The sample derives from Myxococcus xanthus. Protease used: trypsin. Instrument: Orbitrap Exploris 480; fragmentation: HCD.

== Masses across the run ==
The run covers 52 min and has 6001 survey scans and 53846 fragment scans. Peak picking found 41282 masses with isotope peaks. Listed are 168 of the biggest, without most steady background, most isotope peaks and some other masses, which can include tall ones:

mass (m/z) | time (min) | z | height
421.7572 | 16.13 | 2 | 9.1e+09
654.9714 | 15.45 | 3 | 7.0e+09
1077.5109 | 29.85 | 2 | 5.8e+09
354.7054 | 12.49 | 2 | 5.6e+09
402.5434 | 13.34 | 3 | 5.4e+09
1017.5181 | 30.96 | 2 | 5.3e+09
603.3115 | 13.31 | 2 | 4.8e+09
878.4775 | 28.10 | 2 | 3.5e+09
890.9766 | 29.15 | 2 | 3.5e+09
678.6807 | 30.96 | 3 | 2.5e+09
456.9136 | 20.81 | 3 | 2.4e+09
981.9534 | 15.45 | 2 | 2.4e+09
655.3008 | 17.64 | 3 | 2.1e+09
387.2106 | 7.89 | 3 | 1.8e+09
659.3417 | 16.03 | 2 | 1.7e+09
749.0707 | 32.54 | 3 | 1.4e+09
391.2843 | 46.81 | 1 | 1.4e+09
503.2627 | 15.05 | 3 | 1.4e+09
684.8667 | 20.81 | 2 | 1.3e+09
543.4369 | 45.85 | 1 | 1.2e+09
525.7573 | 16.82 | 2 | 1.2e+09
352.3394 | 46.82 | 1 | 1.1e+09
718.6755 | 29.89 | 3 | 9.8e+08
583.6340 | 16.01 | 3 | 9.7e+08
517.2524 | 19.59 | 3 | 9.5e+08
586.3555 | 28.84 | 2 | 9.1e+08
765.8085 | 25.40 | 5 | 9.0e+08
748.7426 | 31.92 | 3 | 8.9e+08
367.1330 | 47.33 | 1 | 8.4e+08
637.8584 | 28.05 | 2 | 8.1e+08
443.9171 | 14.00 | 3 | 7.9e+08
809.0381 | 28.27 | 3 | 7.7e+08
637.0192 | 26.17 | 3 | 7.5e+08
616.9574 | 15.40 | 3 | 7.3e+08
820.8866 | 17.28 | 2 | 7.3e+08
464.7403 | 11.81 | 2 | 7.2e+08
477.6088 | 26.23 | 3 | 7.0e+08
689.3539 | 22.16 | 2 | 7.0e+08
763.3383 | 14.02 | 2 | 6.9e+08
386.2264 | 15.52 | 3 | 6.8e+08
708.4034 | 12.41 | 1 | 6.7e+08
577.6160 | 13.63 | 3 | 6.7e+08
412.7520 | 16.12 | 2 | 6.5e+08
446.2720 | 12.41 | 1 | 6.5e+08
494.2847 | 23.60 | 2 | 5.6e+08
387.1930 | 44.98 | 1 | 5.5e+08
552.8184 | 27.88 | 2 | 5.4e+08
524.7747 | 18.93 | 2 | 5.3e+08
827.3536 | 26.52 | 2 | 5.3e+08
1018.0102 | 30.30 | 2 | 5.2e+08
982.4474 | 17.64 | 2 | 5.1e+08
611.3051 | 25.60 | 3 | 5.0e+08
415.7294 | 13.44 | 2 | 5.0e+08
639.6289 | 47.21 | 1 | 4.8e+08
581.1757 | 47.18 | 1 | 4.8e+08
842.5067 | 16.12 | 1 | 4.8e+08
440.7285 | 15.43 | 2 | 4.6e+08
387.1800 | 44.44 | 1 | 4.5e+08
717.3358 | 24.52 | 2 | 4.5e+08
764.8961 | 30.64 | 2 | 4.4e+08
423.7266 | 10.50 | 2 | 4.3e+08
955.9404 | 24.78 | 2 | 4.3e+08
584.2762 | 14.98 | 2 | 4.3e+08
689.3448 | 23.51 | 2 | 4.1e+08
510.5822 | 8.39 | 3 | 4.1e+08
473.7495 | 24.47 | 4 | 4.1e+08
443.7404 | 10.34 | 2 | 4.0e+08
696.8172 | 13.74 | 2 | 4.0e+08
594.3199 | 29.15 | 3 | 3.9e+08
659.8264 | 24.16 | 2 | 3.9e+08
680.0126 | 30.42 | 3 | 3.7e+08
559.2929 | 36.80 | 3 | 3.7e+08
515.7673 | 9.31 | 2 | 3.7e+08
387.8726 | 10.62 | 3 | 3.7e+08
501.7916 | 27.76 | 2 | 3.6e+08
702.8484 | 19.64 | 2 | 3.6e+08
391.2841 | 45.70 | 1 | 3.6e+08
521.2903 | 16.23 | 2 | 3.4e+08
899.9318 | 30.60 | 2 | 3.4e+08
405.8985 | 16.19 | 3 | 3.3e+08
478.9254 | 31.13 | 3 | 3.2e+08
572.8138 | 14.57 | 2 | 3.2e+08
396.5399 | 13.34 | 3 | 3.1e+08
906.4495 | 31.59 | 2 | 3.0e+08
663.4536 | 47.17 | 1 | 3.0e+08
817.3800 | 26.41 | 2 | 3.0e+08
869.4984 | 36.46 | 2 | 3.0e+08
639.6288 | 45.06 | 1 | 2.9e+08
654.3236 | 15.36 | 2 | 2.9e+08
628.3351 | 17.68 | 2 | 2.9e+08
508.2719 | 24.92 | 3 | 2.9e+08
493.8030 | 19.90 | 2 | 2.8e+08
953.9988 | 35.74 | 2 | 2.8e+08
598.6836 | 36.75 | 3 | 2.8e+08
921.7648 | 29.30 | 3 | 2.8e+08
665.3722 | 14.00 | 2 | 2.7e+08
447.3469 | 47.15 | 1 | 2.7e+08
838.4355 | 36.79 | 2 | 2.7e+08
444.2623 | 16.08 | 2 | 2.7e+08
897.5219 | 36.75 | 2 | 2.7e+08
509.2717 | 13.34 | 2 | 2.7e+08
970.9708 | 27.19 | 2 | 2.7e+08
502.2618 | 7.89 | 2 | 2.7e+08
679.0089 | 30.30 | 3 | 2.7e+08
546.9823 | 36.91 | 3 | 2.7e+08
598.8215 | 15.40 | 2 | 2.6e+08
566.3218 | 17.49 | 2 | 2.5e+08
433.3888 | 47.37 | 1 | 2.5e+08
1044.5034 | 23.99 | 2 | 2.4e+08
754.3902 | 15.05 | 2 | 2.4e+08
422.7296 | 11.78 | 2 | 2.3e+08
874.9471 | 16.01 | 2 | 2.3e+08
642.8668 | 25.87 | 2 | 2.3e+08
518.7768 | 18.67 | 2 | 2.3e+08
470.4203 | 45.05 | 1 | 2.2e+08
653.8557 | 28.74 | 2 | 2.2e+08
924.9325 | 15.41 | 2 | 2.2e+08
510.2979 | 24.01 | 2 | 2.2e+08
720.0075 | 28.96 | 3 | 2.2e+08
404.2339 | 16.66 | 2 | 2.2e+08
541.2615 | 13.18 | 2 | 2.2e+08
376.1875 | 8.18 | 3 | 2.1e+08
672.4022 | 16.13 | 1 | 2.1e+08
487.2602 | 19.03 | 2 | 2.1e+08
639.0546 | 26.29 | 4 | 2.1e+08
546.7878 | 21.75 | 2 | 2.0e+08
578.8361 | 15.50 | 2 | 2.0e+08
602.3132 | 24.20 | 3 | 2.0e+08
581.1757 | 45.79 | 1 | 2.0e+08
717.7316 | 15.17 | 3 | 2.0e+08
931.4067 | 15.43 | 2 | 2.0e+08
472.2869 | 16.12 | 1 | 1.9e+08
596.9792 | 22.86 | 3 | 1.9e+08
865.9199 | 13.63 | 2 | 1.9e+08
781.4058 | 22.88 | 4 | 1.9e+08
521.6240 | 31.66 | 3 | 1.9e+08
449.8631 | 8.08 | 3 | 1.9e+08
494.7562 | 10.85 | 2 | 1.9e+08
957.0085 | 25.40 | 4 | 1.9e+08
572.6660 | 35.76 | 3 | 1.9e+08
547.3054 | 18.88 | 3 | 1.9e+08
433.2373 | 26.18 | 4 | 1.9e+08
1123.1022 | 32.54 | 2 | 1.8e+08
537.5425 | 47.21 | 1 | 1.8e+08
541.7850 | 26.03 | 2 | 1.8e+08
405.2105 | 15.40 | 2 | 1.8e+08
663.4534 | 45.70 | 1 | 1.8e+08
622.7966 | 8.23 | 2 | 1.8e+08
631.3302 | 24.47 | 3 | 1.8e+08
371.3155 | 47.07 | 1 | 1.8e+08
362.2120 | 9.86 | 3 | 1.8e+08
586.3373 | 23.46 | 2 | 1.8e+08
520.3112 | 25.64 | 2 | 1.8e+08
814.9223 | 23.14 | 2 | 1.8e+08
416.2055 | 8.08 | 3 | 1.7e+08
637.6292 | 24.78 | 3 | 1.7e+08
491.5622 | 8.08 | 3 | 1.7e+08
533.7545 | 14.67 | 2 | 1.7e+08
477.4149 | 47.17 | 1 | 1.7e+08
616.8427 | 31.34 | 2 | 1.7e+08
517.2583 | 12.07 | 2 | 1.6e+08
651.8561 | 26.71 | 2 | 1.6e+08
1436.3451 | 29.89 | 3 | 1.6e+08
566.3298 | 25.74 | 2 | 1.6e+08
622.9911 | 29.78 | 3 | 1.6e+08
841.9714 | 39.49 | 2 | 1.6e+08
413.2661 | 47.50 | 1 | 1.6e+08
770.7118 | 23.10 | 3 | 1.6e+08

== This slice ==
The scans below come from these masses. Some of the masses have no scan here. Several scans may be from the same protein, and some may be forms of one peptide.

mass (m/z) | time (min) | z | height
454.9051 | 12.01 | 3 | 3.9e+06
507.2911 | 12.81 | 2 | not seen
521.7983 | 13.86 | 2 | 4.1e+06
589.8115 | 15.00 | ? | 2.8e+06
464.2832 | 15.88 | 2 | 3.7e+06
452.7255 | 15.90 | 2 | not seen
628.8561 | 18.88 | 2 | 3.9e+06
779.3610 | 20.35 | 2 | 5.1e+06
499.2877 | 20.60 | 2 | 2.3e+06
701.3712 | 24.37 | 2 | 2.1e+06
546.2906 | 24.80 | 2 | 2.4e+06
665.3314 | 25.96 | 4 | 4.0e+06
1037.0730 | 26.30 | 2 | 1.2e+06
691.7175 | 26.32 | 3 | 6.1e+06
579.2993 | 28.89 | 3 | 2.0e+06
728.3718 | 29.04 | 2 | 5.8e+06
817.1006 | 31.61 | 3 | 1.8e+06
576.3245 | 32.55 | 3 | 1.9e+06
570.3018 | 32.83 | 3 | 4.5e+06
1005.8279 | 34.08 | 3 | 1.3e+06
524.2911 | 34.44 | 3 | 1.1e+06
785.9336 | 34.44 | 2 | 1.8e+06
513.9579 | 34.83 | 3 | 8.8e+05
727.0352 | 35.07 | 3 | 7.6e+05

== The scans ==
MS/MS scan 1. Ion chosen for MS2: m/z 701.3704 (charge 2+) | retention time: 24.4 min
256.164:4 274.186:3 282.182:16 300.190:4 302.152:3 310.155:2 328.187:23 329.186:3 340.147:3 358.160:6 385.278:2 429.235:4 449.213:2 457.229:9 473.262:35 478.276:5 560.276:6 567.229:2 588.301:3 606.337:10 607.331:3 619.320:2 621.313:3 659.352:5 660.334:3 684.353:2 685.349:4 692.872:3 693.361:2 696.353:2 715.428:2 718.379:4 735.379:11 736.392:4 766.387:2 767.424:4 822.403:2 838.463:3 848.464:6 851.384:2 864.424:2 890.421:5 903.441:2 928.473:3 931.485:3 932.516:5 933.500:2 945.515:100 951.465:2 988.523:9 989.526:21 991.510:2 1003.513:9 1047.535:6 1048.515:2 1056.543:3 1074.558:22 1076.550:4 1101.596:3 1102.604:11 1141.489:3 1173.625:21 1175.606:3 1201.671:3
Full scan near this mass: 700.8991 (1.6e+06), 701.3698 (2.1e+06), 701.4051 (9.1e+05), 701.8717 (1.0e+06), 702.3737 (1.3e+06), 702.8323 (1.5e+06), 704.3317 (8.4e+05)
Fragment annotation:
ion	m/z
y2 +VR	274.186
y4 +GF	478.276
y5 +Q	606.337
y6 +E	735.379
y7 +L	848.464
y8 +P	945.515
y8++	473.262
y9 +E	1074.558
y10 +V	1173.625
b3 +VEV	328.187
b4 +E	457.229
y9-H2O	1056.543
a3	300.190
a4	429.235
internal-EVE-H2O	340.147
internal-EVE	358.160
Rank 1: VEVEPLEQGFVR
Confidence: 99%
Not ruled out: none
Source protein: Probable potassium transport system protein Kup (kup, Q1DFF8)

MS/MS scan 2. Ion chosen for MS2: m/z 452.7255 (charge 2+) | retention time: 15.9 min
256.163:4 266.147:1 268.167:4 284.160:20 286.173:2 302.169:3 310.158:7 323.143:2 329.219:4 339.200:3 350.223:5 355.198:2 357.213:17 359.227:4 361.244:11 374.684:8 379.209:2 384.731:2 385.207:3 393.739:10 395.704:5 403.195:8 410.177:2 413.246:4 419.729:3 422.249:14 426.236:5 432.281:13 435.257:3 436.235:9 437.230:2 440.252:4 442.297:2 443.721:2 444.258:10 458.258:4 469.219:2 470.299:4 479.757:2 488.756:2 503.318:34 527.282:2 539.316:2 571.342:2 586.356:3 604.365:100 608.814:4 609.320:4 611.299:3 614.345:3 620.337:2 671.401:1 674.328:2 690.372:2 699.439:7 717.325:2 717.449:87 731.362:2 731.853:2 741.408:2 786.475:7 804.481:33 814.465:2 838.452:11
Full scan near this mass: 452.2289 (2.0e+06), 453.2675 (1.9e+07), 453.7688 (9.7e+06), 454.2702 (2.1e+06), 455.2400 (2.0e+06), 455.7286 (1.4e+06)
Fragment annotation:
ion	m/z
y3 +FGR	379.209
y4 +G	436.235
y5++ +K[Biotin]	395.704
b3 +GGK[Biotin]	469.219
parent-H2O++	443.721
Rank 1: GGK[Biotin]GFGR
Confidence: 35%
Not ruled out: something unlisted (confidence 65%)
Source protein: AAA family ATPase (BHS09_14405, A0AAE6KS95), if the peptide is right

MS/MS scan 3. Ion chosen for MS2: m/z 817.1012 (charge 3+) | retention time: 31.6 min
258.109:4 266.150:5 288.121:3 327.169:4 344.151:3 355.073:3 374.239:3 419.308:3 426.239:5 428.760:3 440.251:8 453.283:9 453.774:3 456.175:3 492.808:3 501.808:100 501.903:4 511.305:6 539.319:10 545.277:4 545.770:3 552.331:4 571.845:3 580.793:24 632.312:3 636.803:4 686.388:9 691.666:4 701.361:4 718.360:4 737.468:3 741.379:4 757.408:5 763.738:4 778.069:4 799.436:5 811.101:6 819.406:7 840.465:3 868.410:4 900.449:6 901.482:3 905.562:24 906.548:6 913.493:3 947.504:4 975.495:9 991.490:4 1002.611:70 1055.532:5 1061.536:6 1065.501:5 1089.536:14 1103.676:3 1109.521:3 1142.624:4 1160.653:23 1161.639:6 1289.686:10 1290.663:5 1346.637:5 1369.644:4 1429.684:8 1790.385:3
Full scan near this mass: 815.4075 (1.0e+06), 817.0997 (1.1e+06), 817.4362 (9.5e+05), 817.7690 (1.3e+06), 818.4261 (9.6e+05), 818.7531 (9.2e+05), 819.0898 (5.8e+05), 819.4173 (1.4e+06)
Fragment annotation:
ion	m/z
y3 +NLK	374.239
y4 +H	511.305
y6 +LL	737.468
y8 +PA	905.562
y8++	453.283
y9 +P	1002.611
y9++	501.808
y10 +T	1103.676
y10++	552.331
b5	426.239
b6 +I	539.319
b7 +F	686.388
b10 +MTG	975.495
b11 +N	1089.536
b14 +AEG	1346.637
y11-H2O++	571.845
y15-H2O++	757.408
b9-H2O	900.449
b15-H2O	1429.684
a10	947.504
parent-H2O+++	811.101
internal-AEG	258.109
internal-PPA	266.150
internal-EGT	288.121
internal-PGTA	327.169
internal-PGTAI	440.251
Rank 1: VPGTAIFMTGNAEGTPPALLHNLK
Confidence: 90%
Not ruled out: none
Source protein: Probable potassium transport system protein Kup (kup, Q1DFF8)

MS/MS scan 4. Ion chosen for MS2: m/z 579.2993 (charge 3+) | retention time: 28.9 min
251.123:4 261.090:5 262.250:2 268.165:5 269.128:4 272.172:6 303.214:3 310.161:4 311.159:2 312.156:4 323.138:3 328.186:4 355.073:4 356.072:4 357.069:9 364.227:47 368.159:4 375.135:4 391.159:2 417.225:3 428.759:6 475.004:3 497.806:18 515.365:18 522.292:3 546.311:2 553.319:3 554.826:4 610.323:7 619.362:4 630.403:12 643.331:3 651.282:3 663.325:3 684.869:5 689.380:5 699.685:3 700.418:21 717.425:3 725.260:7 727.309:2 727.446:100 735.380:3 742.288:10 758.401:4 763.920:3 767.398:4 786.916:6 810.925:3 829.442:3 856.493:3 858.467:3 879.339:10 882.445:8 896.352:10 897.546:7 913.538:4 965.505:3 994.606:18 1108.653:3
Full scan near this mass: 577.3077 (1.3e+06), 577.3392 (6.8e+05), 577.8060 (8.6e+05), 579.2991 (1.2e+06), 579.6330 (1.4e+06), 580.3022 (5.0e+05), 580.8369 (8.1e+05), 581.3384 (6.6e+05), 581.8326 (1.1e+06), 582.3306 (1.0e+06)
Fragment annotation:
ion	m/z
y2 +KR	303.214
y4 +VL	515.365
y6 +PD	727.446
y6++	364.227
y8 +GI	897.546
y9 +P	994.606
y9++	497.806
y10 +N	1108.653
y10++	554.826
y12++ +ME	684.869
y13++ +F	758.401
y14++ +G	786.916
b3 +YGF	368.159
b6 +MEN	742.288
b8 +PG	896.352
y10-NH3++	546.311
b6-NH3	725.260
b8-NH3	879.339
internal-ME	261.090
internal-PGI	268.165
internal-PDV	312.156
internal-DVL	328.186
internal-MEN	375.135
Rank 1: YGFMENPGIPDVLKR
Confidence: 99%
Not ruled out: none
Source protein: Probable potassium transport system protein Kup (kup, Q1DFF8)

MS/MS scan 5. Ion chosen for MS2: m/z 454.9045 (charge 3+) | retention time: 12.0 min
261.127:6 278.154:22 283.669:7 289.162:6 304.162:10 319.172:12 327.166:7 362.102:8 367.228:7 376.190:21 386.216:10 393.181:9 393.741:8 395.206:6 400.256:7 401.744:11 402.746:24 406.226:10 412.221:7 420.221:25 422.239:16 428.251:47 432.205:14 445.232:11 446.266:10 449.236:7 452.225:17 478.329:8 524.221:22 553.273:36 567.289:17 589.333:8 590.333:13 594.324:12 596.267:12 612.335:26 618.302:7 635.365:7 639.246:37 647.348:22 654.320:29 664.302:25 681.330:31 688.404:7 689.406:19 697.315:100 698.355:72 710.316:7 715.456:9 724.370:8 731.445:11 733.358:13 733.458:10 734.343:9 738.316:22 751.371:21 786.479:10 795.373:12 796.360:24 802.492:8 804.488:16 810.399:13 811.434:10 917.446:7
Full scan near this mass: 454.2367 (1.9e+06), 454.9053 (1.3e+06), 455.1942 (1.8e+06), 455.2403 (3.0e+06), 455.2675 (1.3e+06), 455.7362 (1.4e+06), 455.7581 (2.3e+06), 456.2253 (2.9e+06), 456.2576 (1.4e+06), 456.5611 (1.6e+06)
Fragment annotation:
ion	m/z
y2 +NR	289.162
y3 +Y	452.225
y4 +T	553.273
y5 +T	654.320
y6 +P	751.371
y6++	376.190
b4	428.251
b6 +PS	612.335
y6-H2O	733.358
y6-NH3	734.343
y8-H2O	917.446
b6-H2O	594.324
a4	400.256
Rank 1: KAEVPSPTTYNR
Confidence: 99%
Not ruled out: none
Source protein: Protein kinase (BHS09_28510, A0AAE6G475)
Probably co-isolated: GNVDMDMK/2 at m/z 455.19, with y2 278.154, y3 393.181, y4 524.221, y5 639.246, y6 738.316

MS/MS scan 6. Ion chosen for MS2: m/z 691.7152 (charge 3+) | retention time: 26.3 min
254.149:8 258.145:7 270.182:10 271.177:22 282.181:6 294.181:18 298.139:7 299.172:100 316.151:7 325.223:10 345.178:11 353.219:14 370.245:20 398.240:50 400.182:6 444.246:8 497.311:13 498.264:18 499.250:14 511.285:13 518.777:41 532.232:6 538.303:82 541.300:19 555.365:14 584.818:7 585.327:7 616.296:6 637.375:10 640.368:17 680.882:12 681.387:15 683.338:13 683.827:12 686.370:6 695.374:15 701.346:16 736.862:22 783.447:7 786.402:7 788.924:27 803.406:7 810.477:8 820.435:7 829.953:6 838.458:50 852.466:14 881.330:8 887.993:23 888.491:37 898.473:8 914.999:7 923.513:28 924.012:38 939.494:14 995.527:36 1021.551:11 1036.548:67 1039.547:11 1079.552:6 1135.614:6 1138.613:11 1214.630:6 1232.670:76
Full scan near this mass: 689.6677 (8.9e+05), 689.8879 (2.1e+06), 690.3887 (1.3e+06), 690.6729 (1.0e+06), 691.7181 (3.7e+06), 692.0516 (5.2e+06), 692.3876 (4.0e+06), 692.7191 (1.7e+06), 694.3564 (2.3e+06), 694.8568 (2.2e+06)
Fragment annotation:
ion	m/z
y2 +FK	294.181
y4 +PF	538.303
y5 +V	637.375
y7 +SQ	852.466
y8 +S	939.494
y9 +P	1036.548
y9++	518.777
y10 +V	1135.614
y11 +P	1232.670
y12++ +K	680.882
y14++ +SE	788.924
y15++ +V	838.458
y16++ +V	887.993
y17++ +A	923.513
b4	299.172
b5 +V	398.240
b6 +V	497.311
y15-NH3++	829.953
y17-NH3++	914.999
b8-H2O	695.374
a4	271.177
a5	370.245
internal-EK	258.145
internal-VAV	270.182
internal-VSE-H2O	298.139
internal-VSE	316.151
internal-KPV	325.223
internal-SEK	345.178
internal-PSSQ	400.182
internal-VSEK	444.246
internal-PSSQV	499.250
y12++ isotope	681.387
y16++ isotope	888.491
y17++ isotope	924.012
Rank 1: GAVAVVSEKPVPSSQVPFFK
Confidence: 99%
Not ruled out: none
Source protein: UDP-N-acetylmuramoyl-L-alanyl-D-glutamate--2,6-diaminopimelate ligase (murE, A0AAE6KUS8)

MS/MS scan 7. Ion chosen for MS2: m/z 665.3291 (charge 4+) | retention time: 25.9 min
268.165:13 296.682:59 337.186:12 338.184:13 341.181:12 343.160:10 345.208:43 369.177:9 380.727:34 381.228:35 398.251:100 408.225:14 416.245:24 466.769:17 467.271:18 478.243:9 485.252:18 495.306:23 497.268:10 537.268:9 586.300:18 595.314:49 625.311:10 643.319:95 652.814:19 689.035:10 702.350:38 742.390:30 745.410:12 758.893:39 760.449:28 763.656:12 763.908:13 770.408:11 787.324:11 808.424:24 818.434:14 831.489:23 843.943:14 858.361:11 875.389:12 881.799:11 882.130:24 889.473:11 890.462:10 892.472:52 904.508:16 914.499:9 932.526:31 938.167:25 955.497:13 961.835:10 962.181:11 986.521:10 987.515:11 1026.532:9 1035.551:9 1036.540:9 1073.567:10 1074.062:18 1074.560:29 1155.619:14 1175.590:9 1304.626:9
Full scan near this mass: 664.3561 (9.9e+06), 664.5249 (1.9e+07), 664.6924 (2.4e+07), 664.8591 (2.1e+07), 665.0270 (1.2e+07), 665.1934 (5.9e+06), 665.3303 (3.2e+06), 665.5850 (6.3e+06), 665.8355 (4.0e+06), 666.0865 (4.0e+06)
Fragment annotation:
ion	m/z
y7	818.434
y8 +H	955.497
y9 +A	1026.532
y11 +DY	1304.626
y11++	652.814
y12++ +V	702.350
y13++ +L	758.893
y14++ +V	808.424
y15++ +A	843.943
y16++ +P	892.472
y16+++	595.314
b3 +VEN	343.160
b9	875.389
y10-H2O++	586.300
b8-NH3	787.324
b9-NH3	858.361
internal-PAV	268.165
Rank 1: VENYGPSGAPAVLVDYAHTDDALKR
Confidence: 90%
Not ruled out: none
Source protein: UDP-N-acetylmuramoyl-L-alanyl-D-glutamate--2,6-diaminopimelate ligase (murE, A0AAE6KUS8)

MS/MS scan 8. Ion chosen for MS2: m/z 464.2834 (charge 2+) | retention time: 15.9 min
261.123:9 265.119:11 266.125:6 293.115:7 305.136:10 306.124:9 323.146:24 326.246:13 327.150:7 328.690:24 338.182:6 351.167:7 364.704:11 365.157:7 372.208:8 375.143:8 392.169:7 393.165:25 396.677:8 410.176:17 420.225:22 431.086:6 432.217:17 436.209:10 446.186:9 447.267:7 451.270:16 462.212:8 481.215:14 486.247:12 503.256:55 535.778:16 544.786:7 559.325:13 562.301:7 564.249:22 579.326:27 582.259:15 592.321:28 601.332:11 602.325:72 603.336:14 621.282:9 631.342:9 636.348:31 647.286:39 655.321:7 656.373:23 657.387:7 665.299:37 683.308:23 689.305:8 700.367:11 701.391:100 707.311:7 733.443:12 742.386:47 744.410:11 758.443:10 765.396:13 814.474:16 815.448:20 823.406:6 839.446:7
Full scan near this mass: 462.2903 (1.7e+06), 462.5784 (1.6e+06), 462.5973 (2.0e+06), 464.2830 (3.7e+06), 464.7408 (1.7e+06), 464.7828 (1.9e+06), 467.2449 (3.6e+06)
Fragment annotation:
ion	m/z
y4	432.217
y5 +A	503.256
y6 +V	602.325
y7 +V	701.391
y8 +L	814.474
b3 +ILV	326.246
Rank 1: ILVVAGEAR
Confidence: 90%
Not ruled out: none
Source protein: Phage metallopeptidase domain-containing protein (BHS09_06480, A0AAE6KQX6)

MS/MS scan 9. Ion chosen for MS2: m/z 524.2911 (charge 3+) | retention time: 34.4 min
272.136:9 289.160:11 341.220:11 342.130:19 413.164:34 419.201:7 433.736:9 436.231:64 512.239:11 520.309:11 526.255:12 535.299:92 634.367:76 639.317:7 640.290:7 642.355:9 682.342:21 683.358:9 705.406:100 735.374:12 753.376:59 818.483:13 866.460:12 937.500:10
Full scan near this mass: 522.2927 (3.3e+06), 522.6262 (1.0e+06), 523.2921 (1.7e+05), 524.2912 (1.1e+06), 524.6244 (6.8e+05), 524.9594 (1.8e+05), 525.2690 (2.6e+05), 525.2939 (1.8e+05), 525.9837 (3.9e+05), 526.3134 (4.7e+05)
Fragment annotation:
ion	m/z
y2 +NR	289.160
y3 +F	436.231
y4 +V	535.299
y5 +V	634.367
y6 +A	705.406
y7 +I	818.483
b3 +VQL	341.220
b6 +PDE	682.342
b7 +A	753.376
b8 +I	866.460
b9 +A	937.500
y2-NH3	272.136
y3-NH3	419.201
b7-H2O	735.374
internal-PDE	342.130
internal-PDEA	413.164
internal-PDEAI	526.255
Rank 1: VQLPDEAIAVVFNR
Confidence: 99%
Not ruled out: none
Source protein: histidine kinase (MXAN_5715, Q1D0H0)

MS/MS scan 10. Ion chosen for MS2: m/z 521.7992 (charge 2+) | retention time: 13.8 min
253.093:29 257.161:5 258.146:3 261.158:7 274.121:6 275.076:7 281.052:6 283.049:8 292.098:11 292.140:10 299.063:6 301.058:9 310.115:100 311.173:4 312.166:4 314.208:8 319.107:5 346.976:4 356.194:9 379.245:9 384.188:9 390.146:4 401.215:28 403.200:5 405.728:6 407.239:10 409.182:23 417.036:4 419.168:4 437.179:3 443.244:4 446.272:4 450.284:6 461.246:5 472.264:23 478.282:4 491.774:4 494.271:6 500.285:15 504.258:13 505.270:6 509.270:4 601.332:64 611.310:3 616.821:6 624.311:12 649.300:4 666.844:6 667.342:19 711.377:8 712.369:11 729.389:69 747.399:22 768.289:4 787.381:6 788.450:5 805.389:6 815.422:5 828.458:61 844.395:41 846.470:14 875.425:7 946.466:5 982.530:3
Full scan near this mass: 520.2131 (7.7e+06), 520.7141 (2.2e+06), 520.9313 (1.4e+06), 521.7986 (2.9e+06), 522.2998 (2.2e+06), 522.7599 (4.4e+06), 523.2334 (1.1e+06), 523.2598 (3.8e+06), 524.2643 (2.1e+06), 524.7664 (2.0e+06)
Fragment annotation:
ion	m/z
y3 +PER	401.215
y4 +V	500.285
y5 +T	601.332
y6 +Q	729.389
y7 +V	828.458
b3 +TLV	314.208
y3-NH3	384.188
y6-H2O	711.377
y6-NH3	712.369
y6-H2O++	356.194
y7-H2O++	405.728
Rank 1: TLVQTVPER
Confidence: 99%
Not ruled out: none
Source protein: DEAD/DEAH box helicase (BHS09_22640, A0AAE6G2L0)
Probably co-isolated: SLGYYNATR/2 at m/z 522.76, with b3 258.146, y4 461.246, y5 624.311, y7 844.395

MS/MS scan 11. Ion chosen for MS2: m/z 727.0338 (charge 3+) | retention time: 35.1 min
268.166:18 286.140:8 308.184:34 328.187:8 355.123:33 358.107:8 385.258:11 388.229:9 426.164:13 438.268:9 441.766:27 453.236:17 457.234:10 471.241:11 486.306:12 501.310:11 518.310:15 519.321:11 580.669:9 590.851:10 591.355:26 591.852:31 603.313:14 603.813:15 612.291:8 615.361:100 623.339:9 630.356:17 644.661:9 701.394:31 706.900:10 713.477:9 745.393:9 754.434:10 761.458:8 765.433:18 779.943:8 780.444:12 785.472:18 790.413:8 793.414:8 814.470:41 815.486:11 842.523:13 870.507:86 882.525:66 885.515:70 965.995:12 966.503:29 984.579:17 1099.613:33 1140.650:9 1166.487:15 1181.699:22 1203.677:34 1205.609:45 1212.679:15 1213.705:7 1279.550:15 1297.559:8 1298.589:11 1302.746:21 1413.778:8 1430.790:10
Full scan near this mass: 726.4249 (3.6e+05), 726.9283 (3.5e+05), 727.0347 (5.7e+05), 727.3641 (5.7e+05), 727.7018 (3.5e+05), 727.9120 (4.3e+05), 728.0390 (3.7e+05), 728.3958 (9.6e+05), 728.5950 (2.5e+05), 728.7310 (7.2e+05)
Fragment annotation:
ion	m/z
y4	518.310
y5 +P	615.361
y5++	308.184
y7 +GL	785.472
y8 +P	882.525
y8++	441.766
b12	1297.559
b3-H2O	358.107
b11-H2O	1166.487
b12-H2O	1279.550
internal-LPG	268.166
internal-EGV	286.140
Rank 1: EDMEGVEHLGSLPGLPPFVR
Confidence: 60%
Not ruled out: something unlisted (confidence 40%)
Source protein: methylmalonyl-CoA mutase (BHS09_10740, A0AAE6FY10), if the peptide is right

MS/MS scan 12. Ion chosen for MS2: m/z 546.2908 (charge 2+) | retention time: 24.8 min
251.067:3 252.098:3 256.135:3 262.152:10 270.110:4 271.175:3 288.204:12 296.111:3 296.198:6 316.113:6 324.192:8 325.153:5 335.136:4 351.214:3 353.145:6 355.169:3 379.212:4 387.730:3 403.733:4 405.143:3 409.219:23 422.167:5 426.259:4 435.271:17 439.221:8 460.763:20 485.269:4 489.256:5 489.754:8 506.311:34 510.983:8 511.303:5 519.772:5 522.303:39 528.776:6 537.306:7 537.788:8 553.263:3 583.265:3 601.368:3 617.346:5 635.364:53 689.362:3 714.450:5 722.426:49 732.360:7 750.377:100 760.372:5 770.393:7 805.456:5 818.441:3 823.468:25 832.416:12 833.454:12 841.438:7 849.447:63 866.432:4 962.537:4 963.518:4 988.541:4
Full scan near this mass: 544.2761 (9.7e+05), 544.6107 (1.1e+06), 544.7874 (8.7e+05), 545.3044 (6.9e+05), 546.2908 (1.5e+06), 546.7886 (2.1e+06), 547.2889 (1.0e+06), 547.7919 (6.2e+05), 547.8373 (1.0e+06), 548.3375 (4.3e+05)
Fragment annotation:
ion	m/z
y2 +LR	288.204
y3 +F	435.271
y4 +A	506.311
y5 +E	635.364
y6 +D	750.377
y7 +V	849.447
y8 +L	962.537
y2-NH3	271.175
y5-H2O	617.346
y6-H2O	732.360
y7-NH3	832.416
b3-H2O	324.192
b4-H2O	439.221
internal-DEA	316.113
Rank 1: ELVDEAFLR
Confidence: 99%
Not ruled out: none
Source protein: AAA family ATPase (BHS09_14405, A0AAE6KS95)

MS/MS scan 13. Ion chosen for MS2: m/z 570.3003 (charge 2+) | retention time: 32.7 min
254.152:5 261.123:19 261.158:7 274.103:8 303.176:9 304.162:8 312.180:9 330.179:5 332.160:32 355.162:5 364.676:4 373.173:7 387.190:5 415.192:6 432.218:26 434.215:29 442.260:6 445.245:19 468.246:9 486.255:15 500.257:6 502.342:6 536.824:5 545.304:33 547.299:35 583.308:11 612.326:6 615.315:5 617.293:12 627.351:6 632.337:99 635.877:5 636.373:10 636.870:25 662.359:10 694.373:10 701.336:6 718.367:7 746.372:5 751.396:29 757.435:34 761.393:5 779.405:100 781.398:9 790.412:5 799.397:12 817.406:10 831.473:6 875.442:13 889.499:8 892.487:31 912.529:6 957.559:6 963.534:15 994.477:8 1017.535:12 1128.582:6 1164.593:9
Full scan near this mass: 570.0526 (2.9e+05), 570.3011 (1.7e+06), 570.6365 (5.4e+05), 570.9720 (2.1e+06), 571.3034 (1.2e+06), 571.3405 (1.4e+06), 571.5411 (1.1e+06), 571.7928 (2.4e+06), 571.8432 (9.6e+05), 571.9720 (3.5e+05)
Fragment annotation: nothing assigned
Rank 1: no reliable match
Part of the spectrum fits: LGDTVPYALFSIQER/3 at m/z 570.30, with y2 304.162, b4 387.190, y3 432.218, b5 486.255, y4 545.304, b6 583.308, y5 632.337, b7 746.372, y6 779.405, b8 817.406, y7 892.487, b11 1164.593

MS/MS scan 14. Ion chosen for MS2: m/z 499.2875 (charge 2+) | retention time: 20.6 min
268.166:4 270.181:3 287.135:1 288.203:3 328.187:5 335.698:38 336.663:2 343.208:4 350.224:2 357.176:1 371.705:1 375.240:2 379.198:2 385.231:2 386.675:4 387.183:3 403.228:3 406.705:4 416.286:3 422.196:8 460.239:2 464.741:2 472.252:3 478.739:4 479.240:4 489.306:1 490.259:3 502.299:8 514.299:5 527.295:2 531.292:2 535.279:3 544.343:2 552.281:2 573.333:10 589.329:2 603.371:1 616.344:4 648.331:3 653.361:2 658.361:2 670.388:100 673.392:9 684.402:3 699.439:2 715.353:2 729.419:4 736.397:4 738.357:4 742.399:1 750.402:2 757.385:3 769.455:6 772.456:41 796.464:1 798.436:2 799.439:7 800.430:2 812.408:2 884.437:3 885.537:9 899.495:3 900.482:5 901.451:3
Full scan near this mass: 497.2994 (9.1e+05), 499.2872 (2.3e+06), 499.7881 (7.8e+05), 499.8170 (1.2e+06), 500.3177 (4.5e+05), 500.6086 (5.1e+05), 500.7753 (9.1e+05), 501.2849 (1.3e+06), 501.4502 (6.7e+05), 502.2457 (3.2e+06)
Fragment annotation:
ion	m/z
y3 +VER	403.228
y4 +V	502.299
y5 +A	573.333
y6 +P	670.388
y6++	335.698
y7 +V	769.455
y7++	385.231
b3 +DLV	328.187
y2-NH3	287.135
y6-NH3	653.361
internal-VPA	268.166
internal-AVV	270.181
Rank 1: DLVPAVVER
Confidence: 99%
Not ruled out: none
Source protein: histidine kinase (MXAN_5715, Q1D0H0)
Probably co-isolated: IIVEQLGVK/2 at m/z 499.82, with y4 416.286, y5 544.343, y7 772.456, y8 885.537

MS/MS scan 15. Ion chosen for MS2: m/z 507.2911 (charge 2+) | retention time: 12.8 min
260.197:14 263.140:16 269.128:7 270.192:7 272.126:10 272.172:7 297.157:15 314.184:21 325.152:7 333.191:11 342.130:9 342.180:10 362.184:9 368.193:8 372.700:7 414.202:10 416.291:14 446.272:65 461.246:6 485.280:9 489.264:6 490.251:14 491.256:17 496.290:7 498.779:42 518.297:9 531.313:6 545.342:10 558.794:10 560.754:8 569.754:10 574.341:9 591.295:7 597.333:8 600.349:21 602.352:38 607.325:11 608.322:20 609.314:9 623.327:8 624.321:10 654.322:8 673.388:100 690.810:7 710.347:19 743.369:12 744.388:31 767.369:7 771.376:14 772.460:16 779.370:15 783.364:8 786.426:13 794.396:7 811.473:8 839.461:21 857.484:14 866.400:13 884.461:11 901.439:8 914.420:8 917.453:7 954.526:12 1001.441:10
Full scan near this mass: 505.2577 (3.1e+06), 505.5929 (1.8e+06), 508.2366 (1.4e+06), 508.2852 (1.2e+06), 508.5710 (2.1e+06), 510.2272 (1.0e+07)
Fragment annotation:
ion	m/z
y4	518.297
y6 +PE	744.388
y6++	372.700
y7 +I	857.484
b2 +RI	270.192
b4 +PE	496.290
b5 +T	597.333
b7 +LE	839.461
a7	811.473
parent-NH3++	498.779
Rank 1: RIPETLER
Confidence: 95%
Not ruled out: none
Source protein: Protein kinase (BHS09_28510, A0AAE6G475)
Probably co-isolated: AALEHSMEYSTQR/3 at m/z 508.24, with y4 491.256, y5 654.322, y6 783.364, y8 1001.441

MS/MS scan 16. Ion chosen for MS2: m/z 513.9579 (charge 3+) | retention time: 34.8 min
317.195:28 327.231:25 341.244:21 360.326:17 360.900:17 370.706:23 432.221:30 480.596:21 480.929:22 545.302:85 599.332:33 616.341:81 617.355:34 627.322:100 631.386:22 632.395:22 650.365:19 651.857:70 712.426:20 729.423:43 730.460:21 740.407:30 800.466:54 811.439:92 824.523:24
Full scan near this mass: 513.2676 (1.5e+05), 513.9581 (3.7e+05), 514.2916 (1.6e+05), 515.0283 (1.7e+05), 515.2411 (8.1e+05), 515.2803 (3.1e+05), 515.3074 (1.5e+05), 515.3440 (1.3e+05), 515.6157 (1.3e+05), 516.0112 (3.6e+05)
Fragment annotation:
ion	m/z
y3 +AAR	317.195
y4 +D	432.221
y5 +I	545.302
y6 +A	616.341
y7 +L	729.423
y8 +A	800.466
b6	627.322
b7 +L	740.407
b7++	370.706
b8 +A	811.439
Rank 1: RGEGNLLALAIDAAR
Confidence: 99%
Not ruled out: none
Source protein: methylmalonyl-CoA mutase (BHS09_10740, A0AAE6FY10)

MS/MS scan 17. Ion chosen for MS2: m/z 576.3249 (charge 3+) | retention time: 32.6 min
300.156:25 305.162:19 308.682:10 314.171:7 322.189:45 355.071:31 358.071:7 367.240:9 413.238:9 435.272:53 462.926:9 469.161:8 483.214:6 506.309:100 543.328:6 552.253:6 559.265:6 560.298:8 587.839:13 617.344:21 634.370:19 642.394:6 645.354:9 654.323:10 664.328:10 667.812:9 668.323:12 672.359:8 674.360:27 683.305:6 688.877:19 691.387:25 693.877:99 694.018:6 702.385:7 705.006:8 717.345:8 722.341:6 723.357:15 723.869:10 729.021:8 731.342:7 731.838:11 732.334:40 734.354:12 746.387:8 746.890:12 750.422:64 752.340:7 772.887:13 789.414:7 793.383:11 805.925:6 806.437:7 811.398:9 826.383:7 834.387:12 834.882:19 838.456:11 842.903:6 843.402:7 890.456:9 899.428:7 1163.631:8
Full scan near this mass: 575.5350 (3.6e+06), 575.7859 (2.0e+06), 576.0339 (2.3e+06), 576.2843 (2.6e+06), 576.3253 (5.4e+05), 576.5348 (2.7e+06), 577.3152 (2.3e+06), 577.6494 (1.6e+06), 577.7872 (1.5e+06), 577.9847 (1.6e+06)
Fragment annotation:
ion	m/z
y10++	587.839
y11++ +D	645.354
y12++ +P	693.877
y13++ +L	750.422
b6-H2O	664.328
internal-EAI	314.171
Rank 1: VQLPDEAIAVVFNRR
Confidence: 90%
Not ruled out: none
Source protein: histidine kinase (MXAN_5715, Q1D0H0)

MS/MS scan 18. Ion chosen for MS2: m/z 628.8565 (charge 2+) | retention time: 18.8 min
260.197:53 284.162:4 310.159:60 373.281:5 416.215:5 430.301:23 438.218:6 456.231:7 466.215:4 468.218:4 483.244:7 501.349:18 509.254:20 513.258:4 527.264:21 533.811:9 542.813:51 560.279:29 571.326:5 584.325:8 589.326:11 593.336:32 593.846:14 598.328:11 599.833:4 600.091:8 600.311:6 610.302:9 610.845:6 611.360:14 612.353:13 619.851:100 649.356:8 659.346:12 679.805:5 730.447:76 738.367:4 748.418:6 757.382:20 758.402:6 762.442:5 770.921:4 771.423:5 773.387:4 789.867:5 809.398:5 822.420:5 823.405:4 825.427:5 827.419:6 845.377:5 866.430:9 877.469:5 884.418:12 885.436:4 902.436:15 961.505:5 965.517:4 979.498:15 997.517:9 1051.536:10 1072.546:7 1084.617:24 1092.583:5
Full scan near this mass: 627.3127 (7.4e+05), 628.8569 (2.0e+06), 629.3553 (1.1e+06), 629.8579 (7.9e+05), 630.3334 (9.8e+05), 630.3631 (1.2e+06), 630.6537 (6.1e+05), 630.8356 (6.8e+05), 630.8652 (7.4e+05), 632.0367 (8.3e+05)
Fragment annotation:
ion	m/z
y2 +LK	260.197
y3 +L	373.281
y4 +Q	501.349
b7	884.418
b8 +L	997.517
b6-H2O	738.367
b7-H2O	866.430
b8-H2O	979.498
b9-H2O	1092.583
parent-H2O++	619.851
Rank 1: WPMLLDQLLK
Confidence: 85%
Not ruled out: something unlisted (confidence 15%)
Source protein: 3-ketoacyl-ACP synthase (BHS09_01040, A0AAF1D805)

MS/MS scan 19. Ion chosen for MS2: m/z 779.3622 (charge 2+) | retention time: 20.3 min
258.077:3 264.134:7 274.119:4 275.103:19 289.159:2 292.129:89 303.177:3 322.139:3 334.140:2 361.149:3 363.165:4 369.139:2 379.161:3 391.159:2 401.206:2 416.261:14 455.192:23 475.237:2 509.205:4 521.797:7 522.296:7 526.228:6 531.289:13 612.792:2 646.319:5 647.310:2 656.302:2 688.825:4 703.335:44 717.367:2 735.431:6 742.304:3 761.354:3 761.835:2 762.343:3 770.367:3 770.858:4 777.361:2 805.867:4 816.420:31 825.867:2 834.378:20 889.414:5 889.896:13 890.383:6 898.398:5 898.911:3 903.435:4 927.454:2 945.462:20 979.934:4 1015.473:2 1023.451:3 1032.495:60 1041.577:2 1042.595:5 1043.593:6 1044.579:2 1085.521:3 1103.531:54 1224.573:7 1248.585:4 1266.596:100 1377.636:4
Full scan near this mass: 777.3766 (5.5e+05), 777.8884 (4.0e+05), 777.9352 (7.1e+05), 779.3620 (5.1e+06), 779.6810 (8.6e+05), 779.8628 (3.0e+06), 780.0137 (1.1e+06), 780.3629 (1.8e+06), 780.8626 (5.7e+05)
Fragment annotation:
ion	m/z
y2 +QR	303.177
y3 +L	416.261
y4 +D	531.289
y5 +D	646.319
y6 +G	703.335
y7 +L	816.420
y8 +E	945.462
y9 +S	1032.495
y10 +A	1103.531
y11 +Y	1266.596
b2 +YQ	292.129
b3 +Y	455.192
b4 +A	526.228
b6 +SE	742.304
y8-H2O	927.454
y9-NH3	1015.473
y10-H2O	1085.521
y11-H2O	1248.585
y12-NH3	1377.636
y12-H2O++	688.825
b2-H2O	274.119
b2-NH3	275.103
b4-NH3	509.205
a2	264.134
internal-YAS	322.139
internal-QYA	363.165
Rank 1: YQYASELGDDLQR
Confidence: 99%
Not ruled out: none
Source protein: Protein kinase (BHS09_28510, A0AAE6G475)
Probably co-isolated: GSFSYQGGGANSPSHADEIWNR/3 at m/z 779.68, with y2 289.159, b4 379.161, y5 717.367, y7 903.435, y10 1224.573

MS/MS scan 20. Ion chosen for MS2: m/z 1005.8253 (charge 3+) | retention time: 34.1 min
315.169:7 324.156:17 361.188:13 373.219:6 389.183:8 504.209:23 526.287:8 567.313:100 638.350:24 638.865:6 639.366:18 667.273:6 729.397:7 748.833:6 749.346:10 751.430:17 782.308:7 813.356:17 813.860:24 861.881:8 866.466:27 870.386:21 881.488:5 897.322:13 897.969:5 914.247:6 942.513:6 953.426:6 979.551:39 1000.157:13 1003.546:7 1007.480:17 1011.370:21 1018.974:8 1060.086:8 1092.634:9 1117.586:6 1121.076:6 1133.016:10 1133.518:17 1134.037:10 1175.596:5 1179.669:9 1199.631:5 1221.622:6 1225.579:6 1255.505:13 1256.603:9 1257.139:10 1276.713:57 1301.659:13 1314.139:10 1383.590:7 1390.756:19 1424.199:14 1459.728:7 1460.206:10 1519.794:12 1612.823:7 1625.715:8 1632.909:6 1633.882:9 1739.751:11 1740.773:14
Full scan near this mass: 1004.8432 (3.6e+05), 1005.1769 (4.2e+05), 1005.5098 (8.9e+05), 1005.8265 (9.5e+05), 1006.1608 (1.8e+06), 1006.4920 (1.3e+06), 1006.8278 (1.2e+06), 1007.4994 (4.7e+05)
Fragment annotation:
ion	m/z
y5	567.313
y6 +A	638.350
y7 +I	751.430
y8 +D	866.466
y9 +L	979.551
y10 +I	1092.634
y11 +S	1179.669
y12 +P	1276.713
y12++	638.865
y13 +N	1390.756
y14 +E	1519.794
y15 +L	1632.909
y19++	1060.086
y20++ +D	1117.586
y23++ +DYD	1314.139
y25++ +GY	1424.199
y26++ +A	1459.728
b4	389.183
b5 +D	504.209
b6 +Y	667.273
b7 +D	782.308
b8 +D	897.322
b9 +N	1011.370
b11 +PF	1255.505
b12 +K	1383.590
b13++ +L	748.833
b14 +E	1625.715
b14++	813.356
b15 +N	1739.751
b15++	870.386
b18++ +PSI	1018.974
b20++ +LD	1133.016
b15-NH3++	861.881
b17-H2O++	953.426
a4	361.188
parent-NH3+++	1000.157
internal-PPE	324.156
internal-PSILD	526.287
internal-PFKLEN	729.397
b14++ isotope	813.860
b20++ isotope	1133.518
Rank 1: PAGYDYDDNPFKLENPSILDIAPPEPK
Confidence: 99%
Not ruled out: none
Source protein: AAA family ATPase (BHS09_14405, A0AAE6KS95)

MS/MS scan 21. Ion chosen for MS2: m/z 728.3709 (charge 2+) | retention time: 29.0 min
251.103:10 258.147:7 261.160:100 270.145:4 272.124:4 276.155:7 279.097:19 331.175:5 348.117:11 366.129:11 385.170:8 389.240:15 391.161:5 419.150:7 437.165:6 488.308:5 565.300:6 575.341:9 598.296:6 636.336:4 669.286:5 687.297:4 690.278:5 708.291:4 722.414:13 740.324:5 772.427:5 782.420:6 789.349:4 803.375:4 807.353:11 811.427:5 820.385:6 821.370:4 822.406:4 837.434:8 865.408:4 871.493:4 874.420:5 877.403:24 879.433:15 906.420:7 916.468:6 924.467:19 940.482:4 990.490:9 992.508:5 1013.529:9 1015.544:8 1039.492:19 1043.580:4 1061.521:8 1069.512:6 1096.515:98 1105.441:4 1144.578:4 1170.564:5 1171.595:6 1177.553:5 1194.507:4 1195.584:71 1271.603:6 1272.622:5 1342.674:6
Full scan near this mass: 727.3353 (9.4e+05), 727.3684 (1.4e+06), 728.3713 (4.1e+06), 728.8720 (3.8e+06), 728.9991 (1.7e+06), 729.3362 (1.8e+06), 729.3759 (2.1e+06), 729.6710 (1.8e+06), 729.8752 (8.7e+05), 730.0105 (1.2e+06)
Fragment annotation:
ion	m/z
y2 +EK	276.155
y3 +L	389.240
y4 +V	488.308
y5 +S	575.341
y6 +F	722.414
y7 +D	837.434
y8 +S	924.467
y9 +D	1039.492
y10 +G	1096.515
y11 +V	1195.584
y11++	598.296
b2 +LF	261.160
y2-H2O	258.147
internal-VGD	272.124
internal-SDFS	437.165
Rank 1: LFVGDSDFSVLEK
Confidence: 99%
Not ruled out: none
Source protein: Protein kinase (BHS09_28510, A0AAE6G475)

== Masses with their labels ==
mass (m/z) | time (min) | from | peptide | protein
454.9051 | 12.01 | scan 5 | KAEVPSPTTYNR | Protein kinase (A0AAE6G475)
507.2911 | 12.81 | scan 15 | RIPETLER | Protein kinase (A0AAE6G475)
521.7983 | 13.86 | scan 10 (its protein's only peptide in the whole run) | TLVQTVPER | DEAD/DEAH box helicase (A0AAE6G2L0) (rests on one peptide)
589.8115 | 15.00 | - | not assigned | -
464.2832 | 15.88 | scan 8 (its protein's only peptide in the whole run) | ILVVAGEAR | Phage metallopeptidase domain-containing protein (A0AAE6KQX6) (rests on one peptide)
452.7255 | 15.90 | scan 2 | GGK[Biotin]GFGR (only a guess) | AAA family ATPase (A0AAE6KS95), if the peptide is right
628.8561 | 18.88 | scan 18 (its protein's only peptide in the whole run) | WPMLLDQLLK | 3-ketoacyl-ACP synthase (A0AAF1D805) (rests on one peptide)
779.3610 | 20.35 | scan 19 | YQYASELGDDLQR | Protein kinase (A0AAE6G475)
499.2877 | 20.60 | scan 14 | DLVPAVVER | histidine kinase (Q1D0H0)
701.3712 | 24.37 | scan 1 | VEVEPLEQGFVR | kup
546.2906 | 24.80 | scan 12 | ELVDEAFLR | AAA family ATPase (A0AAE6KS95)
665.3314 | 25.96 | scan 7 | VENYGPSGAPAVLVDYAHTDDALKR | murE
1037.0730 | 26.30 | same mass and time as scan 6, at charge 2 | GAVAVVSEKPVPSSQVPFFK | murE
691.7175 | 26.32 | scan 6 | GAVAVVSEKPVPSSQVPFFK | murE
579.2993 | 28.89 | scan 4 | YGFMENPGIPDVLKR | kup
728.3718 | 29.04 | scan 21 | LFVGDSDFSVLEK | Protein kinase (A0AAE6G475)
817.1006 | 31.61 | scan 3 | VPGTAIFMTGNAEGTPPALLHNLK | kup
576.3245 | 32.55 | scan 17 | VQLPDEAIAVVFNRR | histidine kinase (Q1D0H0)
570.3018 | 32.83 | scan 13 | not assigned | -
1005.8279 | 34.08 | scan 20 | PAGYDYDDNPFKLENPSILDIAPPEPK | AAA family ATPase (A0AAE6KS95)
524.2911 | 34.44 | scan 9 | VQLPDEAIAVVFNR | histidine kinase (Q1D0H0)
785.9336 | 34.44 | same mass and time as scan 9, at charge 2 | VQLPDEAIAVVFNR | histidine kinase (Q1D0H0)
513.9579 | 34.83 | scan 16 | RGEGNLLALAIDAAR | methylmalonyl-CoA mutase (A0AAE6FY10)
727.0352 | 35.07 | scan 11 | EDMEGVEHLGSLPGLPPFVR (uncertain) | methylmalonyl-CoA mutase (A0AAE6FY10), if the peptide is right

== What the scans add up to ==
- Scans 1, 3 and 4: 3 peptides of Probable potassium transport system protein Kup (kup, Q1DFF8). These scans cover residues 504-527, 555-566 and 571-585 of its 653 residues.
- Scans 5, 15, 19 and 21: 4 peptides of Protein kinase (BHS09_28510, A0AAE6G475). These scans cover residues 229-241, 244-263 and 277-289 of its 841 residues.
- Scans 6 and 7: 2 peptides of UDP-N-acetylmuramoyl-L-alanyl-D-glutamate--2,6-diaminopimelate ligase (murE, A0AAE6KUS8). These scans cover residues 61-80 and 339-363 of its 507 residues.
- Scans 9, 14 and 17: 3 peptides of histidine kinase (MXAN_5715, Q1D0H0). These scans cover residues 247-255 and 269-283 of its 399 residues.
- Scans 12 and 20: 2 peptides of AAA family ATPase (BHS09_14405, A0AAE6KS95). These scans cover residues 4-30 and 346-354 of its 446 residues. Scan 2 may belong here too.